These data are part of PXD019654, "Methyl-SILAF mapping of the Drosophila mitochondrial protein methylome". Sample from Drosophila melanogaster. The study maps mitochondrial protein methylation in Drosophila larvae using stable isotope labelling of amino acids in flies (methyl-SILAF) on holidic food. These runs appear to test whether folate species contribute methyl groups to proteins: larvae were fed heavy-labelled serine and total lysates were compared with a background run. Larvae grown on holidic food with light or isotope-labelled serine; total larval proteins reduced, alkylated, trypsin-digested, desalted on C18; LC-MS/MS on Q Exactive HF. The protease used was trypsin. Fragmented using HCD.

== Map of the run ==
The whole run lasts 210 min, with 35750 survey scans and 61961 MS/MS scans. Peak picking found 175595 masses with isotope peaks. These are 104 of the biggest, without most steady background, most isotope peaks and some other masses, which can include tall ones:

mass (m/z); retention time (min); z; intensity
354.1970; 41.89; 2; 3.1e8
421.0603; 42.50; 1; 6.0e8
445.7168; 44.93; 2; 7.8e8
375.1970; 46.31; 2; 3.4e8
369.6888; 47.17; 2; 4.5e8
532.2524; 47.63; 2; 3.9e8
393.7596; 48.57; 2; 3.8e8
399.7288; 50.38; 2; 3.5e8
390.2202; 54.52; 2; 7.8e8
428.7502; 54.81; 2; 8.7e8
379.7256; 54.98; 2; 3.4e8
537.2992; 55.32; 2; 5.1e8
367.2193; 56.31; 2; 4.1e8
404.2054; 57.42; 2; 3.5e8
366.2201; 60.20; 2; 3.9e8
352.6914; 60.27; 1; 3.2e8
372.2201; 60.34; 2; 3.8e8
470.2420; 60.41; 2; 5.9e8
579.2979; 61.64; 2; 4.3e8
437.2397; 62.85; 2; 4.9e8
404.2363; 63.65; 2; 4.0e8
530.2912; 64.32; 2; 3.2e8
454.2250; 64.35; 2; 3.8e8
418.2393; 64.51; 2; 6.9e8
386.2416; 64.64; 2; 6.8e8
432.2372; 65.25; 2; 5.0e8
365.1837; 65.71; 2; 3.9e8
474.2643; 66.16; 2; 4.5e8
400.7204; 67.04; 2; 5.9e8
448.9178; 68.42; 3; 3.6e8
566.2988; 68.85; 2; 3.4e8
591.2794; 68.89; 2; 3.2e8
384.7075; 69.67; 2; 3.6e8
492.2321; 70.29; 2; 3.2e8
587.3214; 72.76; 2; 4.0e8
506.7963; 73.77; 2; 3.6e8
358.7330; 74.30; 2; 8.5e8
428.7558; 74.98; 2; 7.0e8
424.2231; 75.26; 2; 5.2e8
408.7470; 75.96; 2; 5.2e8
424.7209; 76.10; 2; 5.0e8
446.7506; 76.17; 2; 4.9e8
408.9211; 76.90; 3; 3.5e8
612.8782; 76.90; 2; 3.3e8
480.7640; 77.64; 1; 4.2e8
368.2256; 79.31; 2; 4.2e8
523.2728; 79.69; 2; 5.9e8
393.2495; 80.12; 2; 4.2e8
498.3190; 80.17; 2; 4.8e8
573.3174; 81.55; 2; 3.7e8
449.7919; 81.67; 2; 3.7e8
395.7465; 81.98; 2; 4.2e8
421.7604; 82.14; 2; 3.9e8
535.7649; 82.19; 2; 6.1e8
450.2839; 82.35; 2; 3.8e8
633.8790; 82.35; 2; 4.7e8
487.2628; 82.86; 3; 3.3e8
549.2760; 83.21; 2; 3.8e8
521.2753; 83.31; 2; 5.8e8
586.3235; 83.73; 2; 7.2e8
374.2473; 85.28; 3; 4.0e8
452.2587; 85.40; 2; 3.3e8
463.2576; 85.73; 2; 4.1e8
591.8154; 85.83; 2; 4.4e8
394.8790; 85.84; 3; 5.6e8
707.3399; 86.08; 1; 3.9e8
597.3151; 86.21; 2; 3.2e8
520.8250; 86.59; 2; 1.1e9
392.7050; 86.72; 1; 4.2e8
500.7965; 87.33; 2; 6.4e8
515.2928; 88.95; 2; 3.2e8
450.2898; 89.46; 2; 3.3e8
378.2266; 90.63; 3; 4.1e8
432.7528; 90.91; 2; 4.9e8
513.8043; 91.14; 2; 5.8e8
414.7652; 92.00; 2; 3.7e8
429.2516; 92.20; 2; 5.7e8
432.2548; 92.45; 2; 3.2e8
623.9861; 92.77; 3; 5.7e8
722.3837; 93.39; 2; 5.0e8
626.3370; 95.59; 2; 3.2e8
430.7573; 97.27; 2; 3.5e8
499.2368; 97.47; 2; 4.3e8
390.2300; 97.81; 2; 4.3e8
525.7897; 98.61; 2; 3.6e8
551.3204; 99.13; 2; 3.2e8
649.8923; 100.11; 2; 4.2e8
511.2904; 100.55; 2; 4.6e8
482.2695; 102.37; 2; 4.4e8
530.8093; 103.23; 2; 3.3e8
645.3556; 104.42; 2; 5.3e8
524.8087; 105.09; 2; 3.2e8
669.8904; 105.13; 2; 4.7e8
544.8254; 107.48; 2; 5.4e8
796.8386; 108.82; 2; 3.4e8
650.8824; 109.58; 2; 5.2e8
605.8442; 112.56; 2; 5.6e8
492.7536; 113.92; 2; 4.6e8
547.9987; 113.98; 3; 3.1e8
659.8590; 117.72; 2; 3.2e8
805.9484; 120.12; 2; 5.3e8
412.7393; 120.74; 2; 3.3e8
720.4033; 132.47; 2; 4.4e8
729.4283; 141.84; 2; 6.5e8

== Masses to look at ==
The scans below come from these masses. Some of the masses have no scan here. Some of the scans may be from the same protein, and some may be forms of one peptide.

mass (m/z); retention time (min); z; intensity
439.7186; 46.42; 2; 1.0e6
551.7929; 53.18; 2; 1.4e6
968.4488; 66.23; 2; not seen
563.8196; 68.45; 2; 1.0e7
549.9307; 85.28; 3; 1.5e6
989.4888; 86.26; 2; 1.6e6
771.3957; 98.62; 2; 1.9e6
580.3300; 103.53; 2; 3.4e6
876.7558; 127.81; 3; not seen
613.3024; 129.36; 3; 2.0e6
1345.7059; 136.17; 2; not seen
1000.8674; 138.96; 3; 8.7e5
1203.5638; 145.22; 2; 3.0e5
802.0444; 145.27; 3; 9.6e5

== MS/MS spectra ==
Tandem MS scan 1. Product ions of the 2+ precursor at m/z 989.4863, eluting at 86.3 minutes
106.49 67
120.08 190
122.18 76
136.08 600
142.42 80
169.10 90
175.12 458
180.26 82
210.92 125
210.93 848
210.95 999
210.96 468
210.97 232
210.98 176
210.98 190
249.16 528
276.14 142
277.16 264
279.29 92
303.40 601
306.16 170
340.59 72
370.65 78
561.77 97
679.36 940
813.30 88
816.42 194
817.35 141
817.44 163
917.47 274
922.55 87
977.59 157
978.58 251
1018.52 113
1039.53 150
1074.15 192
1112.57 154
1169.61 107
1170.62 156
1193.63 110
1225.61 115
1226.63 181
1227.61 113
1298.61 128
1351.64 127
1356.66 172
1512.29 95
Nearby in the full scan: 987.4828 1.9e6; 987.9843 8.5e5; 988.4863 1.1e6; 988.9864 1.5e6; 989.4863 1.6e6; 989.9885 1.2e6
Call: not identified

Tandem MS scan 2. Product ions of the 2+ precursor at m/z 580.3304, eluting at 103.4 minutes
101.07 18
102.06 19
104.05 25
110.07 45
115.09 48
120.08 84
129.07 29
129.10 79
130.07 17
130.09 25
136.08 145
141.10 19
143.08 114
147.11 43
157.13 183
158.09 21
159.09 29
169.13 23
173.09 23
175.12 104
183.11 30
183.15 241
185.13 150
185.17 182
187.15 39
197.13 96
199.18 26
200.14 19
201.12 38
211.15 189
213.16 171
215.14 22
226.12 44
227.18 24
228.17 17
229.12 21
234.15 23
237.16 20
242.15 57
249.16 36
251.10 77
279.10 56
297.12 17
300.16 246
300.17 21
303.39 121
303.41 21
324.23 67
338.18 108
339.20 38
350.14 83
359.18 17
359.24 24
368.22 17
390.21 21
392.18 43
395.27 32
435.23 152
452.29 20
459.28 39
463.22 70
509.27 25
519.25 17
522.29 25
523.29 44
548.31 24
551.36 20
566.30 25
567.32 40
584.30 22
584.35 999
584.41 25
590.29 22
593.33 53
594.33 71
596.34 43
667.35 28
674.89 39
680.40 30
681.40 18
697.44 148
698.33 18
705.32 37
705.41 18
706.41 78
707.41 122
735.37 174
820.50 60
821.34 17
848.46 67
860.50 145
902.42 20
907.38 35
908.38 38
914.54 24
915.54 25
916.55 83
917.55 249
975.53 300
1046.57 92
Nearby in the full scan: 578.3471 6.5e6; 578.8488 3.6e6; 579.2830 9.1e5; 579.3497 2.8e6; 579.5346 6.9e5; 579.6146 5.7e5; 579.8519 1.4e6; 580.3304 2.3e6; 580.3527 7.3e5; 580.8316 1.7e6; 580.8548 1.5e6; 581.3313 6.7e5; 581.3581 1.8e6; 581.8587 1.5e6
Call: LADYIPQLAR
Probability correct: 99%
Fragment assignments:
- immonium Q, 101.07
- immonium Y, 136.08
- a2, 157.13
- y1-NH3, 158.09
- y1, 175.12
- b2, 185.13
- b3, 300.16
- int IPQ, 339.20
- int ADY, 350.14
- y3, 359.24
- int DYI, 392.18
- a4, 435.23
- int IPQL, 452.29
- b4, 463.22
- y5-NH3, 567.32
- y5, 584.35
- y6, 697.44
- y7, 860.50
- y8, 975.53
- y9, 1046.57

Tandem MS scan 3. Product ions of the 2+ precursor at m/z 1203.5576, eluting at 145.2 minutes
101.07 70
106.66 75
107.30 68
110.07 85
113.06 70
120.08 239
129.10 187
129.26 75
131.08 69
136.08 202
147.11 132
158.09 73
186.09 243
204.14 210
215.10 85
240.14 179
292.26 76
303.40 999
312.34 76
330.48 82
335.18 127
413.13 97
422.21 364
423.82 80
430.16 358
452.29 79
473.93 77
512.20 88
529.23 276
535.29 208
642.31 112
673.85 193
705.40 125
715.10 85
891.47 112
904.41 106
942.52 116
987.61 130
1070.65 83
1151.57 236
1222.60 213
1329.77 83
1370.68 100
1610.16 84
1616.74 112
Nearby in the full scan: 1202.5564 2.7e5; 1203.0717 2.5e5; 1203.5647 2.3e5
Call: NAEDVLFDMFASEETGLISMGK picked at isotope +2
Probability correct: 99%
Fragment assignments:
- immonium F, 120.08
- y1-H2O, 129.10
- y1, 147.11
- a2, 158.09
- b2, 186.09
- y2, 204.14
- int DV, 215.10
- y3, 335.18
- b4-NH3, 413.13
- y4, 422.21
- b4, 430.16
- b5-NH3, 512.20
- b5, 529.23
- y5, 535.29
- b6, 642.31
- y7, 705.40
- b8, 904.41
- y11, 1151.57
- y12, 1222.60

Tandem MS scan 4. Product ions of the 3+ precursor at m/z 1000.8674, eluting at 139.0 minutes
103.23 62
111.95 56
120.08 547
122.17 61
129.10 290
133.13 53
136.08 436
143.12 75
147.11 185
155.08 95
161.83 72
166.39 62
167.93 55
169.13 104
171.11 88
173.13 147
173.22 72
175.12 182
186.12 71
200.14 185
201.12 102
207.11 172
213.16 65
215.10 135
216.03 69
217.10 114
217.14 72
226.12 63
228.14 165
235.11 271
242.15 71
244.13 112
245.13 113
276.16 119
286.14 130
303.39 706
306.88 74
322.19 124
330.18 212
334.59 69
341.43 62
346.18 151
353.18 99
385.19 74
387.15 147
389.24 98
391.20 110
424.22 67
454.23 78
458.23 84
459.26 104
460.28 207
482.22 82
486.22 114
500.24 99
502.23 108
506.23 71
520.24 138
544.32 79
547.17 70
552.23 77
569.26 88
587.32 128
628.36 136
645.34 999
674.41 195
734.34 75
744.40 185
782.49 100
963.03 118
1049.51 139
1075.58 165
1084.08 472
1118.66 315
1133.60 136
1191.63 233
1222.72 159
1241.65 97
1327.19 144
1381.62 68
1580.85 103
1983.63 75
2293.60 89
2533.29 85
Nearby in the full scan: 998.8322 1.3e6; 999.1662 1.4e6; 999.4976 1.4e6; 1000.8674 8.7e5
Call: FSIGDVDVPFTLQSC[+57.0215]SKPLTYAIALEK picked at isotope +1
Probability correct: 90%
Fragment assignments:
- immonium F, 120.08
- y1-H2O, 129.10
- immonium Y, 136.08
- y1, 147.11
- a2, 207.11
- b2-H2O, 217.10
- b2, 235.11
- y2, 276.16
- int IGD, 286.14
- b3-H2O, 330.18
- int PFT, 346.18
- int GDVD, 387.15
- y3, 389.24
- int PFTL, 459.26
- y4, 460.28
- b5-H2O, 502.23
- b5, 520.24
- int PFTLQ, 587.32
- b7, 734.34
- y19-NH3++, 1075.58
- y19++, 1084.08
- y10, 1118.66
- y14, 1580.85

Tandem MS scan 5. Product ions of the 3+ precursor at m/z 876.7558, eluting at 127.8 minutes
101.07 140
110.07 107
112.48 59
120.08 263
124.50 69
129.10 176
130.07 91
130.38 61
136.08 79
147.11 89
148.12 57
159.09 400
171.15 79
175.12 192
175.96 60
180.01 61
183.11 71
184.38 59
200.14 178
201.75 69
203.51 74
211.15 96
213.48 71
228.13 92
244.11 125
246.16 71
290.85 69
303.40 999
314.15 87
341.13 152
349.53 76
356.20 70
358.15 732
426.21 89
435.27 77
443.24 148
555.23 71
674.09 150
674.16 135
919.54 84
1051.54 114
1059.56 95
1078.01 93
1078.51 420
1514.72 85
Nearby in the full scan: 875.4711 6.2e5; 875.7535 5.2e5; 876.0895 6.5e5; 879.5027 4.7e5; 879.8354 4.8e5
Call: WGNLPVDEAENFGHC[+57.0215]HVVEFLR picked at isotope +3
Probability correct: 85%
Fragment assignments:
- immonium H, 110.07
- immonium F, 120.08
- immonium W, 159.09
- y1, 175.12
- b2, 244.11
- b3-NH3, 341.13
- b3, 358.15
- y3, 435.27
- y8, 1059.56
- y18++, 1078.01
- y18++ isotope, 1078.51

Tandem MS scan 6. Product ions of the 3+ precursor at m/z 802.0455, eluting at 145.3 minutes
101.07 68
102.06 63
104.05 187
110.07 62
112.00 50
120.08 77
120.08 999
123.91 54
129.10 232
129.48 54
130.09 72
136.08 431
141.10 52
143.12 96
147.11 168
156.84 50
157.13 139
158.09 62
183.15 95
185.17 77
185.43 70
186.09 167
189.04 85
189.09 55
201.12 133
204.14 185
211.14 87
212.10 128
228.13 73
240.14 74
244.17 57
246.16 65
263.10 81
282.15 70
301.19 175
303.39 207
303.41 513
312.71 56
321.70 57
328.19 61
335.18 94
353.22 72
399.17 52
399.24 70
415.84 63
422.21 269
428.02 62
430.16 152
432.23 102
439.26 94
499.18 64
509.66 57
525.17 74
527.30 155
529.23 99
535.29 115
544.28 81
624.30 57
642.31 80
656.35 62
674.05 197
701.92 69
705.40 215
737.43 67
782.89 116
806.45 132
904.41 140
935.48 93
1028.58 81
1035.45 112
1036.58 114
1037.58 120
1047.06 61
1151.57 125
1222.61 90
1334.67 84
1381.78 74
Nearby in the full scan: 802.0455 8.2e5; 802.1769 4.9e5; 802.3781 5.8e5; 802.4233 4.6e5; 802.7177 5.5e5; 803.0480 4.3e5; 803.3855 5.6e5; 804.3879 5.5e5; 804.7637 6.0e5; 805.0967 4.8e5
Call: NAEDVLFDMFASEETGLISMGK
Probability correct: 99%
Fragment assignments:
- immonium E, 102.06
- immonium M, 104.05
- immonium F, 120.08
- y1-H2O, 129.10
- y1-NH3, 130.09
- y1, 147.11
- a2, 158.09
- b2, 186.09
- y2, 204.14
- int DVL, 328.19
- y3, 335.18
- y4, 422.21
- b4, 430.16
- b5, 529.23
- y5, 535.29
- b6-H2O, 624.30
- b6, 642.31
- y7, 705.40
- y8, 806.45
- b8, 904.41
- y9, 935.48
- b9, 1035.45
- y11, 1151.57
- y12, 1222.61

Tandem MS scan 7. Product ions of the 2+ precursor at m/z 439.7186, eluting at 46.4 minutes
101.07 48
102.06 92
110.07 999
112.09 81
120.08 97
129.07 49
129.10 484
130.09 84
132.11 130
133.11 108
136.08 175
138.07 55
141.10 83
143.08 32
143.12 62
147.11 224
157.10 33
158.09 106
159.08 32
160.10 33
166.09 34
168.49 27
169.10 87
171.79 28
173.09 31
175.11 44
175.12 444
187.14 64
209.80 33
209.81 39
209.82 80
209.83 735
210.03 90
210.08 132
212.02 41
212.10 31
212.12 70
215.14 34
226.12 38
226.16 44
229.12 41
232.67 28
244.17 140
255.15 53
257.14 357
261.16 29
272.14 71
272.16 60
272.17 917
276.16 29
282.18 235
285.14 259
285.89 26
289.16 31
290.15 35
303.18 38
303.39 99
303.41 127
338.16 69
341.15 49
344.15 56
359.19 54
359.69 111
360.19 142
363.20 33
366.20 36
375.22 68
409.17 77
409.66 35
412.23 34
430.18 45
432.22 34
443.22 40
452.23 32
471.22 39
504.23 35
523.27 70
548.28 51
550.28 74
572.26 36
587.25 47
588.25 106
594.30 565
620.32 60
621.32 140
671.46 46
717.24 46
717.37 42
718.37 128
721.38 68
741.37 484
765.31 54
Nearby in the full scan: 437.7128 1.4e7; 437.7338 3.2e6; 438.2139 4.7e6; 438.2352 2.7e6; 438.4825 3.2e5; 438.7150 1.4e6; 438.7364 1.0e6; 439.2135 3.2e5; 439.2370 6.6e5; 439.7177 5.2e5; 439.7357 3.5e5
Call: HFAAYNR
Probability correct: 99%
Fragment assignments:
- immonium H, 110.07
- immonium R-NH3, 112.09
- immonium F, 120.08
- immonium Y, 136.08
- y1-NH3, 158.09
- y1, 175.12
- a2, 257.14
- y2-NH3, 272.14
- b2, 285.14
- y2, 289.16
- int FAA, 290.15
- b3-H2O, 338.16
- b6-NH3++, 344.15
- y3, 452.23
- y4, 523.27
- b5-H2O, 572.26
- y5, 594.30
- y6, 741.37

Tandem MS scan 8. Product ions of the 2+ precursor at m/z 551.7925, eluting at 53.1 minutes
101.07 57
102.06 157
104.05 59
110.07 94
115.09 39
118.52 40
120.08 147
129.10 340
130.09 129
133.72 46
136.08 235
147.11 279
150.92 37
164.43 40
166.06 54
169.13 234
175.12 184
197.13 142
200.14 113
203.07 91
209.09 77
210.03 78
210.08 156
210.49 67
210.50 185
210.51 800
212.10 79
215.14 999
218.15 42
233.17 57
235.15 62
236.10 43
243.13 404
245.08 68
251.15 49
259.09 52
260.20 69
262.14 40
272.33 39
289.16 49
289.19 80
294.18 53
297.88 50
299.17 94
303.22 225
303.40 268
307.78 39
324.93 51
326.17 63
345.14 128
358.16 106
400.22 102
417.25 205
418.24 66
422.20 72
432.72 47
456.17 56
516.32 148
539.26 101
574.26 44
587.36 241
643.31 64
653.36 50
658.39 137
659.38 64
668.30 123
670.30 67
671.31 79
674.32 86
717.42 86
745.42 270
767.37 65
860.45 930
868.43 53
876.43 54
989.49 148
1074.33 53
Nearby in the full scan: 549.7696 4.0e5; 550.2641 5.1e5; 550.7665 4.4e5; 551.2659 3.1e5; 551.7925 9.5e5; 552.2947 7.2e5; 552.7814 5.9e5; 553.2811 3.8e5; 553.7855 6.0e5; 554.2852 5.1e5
Call: LEDSAAVQAAK
Probability correct: 99%
Fragment assignments:
- immonium Q, 101.07
- immonium E, 102.06
- y1-H2O, 129.10
- y1-NH3, 130.09
- y1, 147.11
- y2-H2O, 200.14
- int DS, 203.07
- a2, 215.14
- y2, 218.15
- b2, 243.13
- int ED, 245.08
- y3, 289.19
- y6++, 294.18
- int AVQ, 299.17
- int DSAA, 345.14
- b3, 358.16
- y4-NH3, 400.22
- y4, 417.25
- y5, 516.32
- y6, 587.36
- y7, 658.39
- y8, 745.42
- y9, 860.45
- y10, 989.49

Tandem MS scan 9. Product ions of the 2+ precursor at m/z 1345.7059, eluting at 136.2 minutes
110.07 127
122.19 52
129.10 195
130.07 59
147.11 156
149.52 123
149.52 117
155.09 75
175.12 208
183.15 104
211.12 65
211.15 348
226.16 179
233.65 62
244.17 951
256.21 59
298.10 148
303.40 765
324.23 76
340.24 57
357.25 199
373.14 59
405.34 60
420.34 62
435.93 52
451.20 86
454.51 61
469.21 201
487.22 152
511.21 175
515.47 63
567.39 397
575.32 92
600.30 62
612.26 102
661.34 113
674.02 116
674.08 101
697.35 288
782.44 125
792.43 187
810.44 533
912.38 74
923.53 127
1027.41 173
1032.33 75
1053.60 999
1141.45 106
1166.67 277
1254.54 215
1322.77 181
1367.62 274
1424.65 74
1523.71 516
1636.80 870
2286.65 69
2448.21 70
Call: no reliable match

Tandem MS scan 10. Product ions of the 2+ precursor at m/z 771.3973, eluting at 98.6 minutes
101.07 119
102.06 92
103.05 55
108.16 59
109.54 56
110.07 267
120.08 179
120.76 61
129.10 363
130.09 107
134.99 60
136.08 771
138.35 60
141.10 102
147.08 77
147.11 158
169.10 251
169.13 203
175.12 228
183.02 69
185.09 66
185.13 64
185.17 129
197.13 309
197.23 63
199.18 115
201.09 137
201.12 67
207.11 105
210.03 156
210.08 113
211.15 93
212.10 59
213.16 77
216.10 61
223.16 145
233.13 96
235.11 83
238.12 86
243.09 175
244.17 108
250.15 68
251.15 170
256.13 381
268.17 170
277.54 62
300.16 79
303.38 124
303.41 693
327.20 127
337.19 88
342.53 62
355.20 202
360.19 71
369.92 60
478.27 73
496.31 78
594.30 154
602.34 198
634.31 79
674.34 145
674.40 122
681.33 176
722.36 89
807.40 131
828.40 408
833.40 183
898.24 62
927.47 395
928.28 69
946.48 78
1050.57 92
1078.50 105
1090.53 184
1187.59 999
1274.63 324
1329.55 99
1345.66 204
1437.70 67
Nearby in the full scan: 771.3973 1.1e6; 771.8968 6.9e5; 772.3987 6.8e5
Call: VPASPYVFSYQAGR
Probability correct: 99%
Fragment assignments:
- immonium Q, 101.07
- immonium F, 120.08
- immonium Y, 136.08
- int PA-CO, 141.10
- int PA, 169.10
- a2, 169.13
- y1, 175.12
- int SP, 185.09
- b2, 197.13
- int FS-CO, 207.11
- int FS, 235.11
- int PAS-H2O, 238.12
- b3-H2O, 250.15
- int PAS, 256.13
- b3, 268.17
- a4, 327.20
- b4-H2O, 337.19
- b4, 355.20
- int PYV, 360.19
- y5, 594.30
- y6, 681.33
- y7, 828.40
- y8, 927.47
- y9, 1090.53
- y10, 1187.59
- y11, 1274.63
- y12, 1345.66

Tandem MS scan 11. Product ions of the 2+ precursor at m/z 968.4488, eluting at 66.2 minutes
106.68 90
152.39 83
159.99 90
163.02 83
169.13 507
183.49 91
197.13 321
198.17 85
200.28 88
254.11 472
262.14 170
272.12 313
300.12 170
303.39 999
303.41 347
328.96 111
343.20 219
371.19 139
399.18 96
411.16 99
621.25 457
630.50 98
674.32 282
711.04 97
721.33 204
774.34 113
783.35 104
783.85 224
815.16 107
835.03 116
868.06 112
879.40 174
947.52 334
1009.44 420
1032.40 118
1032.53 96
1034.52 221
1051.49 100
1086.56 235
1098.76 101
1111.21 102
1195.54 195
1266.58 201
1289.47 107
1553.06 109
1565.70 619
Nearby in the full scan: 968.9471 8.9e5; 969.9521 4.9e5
Call: SSPVPSDAGSTASAGSSIDDK
Probability correct: 90%
Fragment assignments:
- b3-H2O, 254.11
- y2, 262.14
- b3, 272.12
- int PSD, 300.12
- a4, 343.20
- b4, 371.19
- y7, 721.33
- y17-H2O++, 774.34
- y17++, 783.35
- y9, 879.40
- y11, 1051.49
- y13, 1195.54
- y14, 1266.58
- y17, 1565.70

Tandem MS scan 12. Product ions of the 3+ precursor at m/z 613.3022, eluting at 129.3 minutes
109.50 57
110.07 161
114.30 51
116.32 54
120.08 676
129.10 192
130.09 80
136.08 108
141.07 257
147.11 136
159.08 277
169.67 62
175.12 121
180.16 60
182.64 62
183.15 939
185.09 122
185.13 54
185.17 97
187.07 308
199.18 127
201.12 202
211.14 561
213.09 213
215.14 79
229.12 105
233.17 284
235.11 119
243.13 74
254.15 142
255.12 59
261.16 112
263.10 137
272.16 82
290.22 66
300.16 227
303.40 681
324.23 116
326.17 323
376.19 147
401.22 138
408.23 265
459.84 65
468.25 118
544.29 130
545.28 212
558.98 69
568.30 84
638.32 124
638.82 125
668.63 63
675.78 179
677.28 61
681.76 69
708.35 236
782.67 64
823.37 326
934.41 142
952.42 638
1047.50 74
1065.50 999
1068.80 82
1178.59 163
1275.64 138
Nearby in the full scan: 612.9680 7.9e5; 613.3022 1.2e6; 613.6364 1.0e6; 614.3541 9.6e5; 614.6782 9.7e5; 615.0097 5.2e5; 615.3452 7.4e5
Call: not identified

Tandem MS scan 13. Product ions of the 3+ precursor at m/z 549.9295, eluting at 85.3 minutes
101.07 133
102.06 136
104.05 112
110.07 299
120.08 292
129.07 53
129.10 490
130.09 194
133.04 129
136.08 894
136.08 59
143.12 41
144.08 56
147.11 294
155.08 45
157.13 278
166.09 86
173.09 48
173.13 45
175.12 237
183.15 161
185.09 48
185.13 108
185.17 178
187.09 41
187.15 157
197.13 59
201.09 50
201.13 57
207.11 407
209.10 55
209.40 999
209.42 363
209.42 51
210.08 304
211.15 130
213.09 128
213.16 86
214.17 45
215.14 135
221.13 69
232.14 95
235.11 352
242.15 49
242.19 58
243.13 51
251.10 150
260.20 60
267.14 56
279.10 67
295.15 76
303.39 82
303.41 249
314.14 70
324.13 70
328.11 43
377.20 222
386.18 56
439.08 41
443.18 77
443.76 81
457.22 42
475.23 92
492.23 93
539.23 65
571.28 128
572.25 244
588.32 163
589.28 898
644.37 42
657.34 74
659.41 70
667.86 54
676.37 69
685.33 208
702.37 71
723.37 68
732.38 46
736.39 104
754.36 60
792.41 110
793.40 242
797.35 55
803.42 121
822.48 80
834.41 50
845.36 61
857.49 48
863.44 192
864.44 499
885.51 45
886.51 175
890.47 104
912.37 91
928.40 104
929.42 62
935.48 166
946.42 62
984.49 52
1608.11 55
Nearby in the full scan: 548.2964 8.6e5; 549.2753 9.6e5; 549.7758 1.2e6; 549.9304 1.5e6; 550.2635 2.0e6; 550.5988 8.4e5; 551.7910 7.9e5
Call: no confident match

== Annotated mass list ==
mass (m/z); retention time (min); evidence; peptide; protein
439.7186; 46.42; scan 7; HFAAYNR; Cpr57A
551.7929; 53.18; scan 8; LEDSAAVQAAK; Cpr57A
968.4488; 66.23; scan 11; SSPVPSDAGSTASAGSSIDDK; Gls
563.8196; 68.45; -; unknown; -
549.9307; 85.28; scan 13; unknown; -
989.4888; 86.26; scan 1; unknown; -
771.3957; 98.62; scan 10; VPASPYVFSYQAGR; Cpr57A
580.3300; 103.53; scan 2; LADYIPQLAR; Gls
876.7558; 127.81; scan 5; WGNLPVDEAENFGHC[+57.0215]HVVEFLR picked at isotope +3; Gls
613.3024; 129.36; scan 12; unknown; -
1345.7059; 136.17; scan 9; unknown; -
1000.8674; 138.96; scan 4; FSIGDVDVPFTLQSC[+57.0215]SKPLTYAIALEK picked at isotope +1; Gls
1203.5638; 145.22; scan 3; NAEDVLFDMFASEETGLISMGK picked at isotope +2; Gls
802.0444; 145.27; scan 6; NAEDVLFDMFASEETGLISMGK; Gls

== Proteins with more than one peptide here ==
- Scans 2, 3, 4, 5, 6 and 11: 5 peptides of glutaminase (Gls, Q1RL13). These scans cover residues 109-130, 225-234, 252-278, 602-623 and 750-770 of its 775 residues.
- Scans 7, 8 and 10: 3 peptides of Cuticular protein 57A, isoform A (Cpr57A, Q7K5J8). These scans cover residues 27-40, 92-102 and 105-111 of its 184 residues.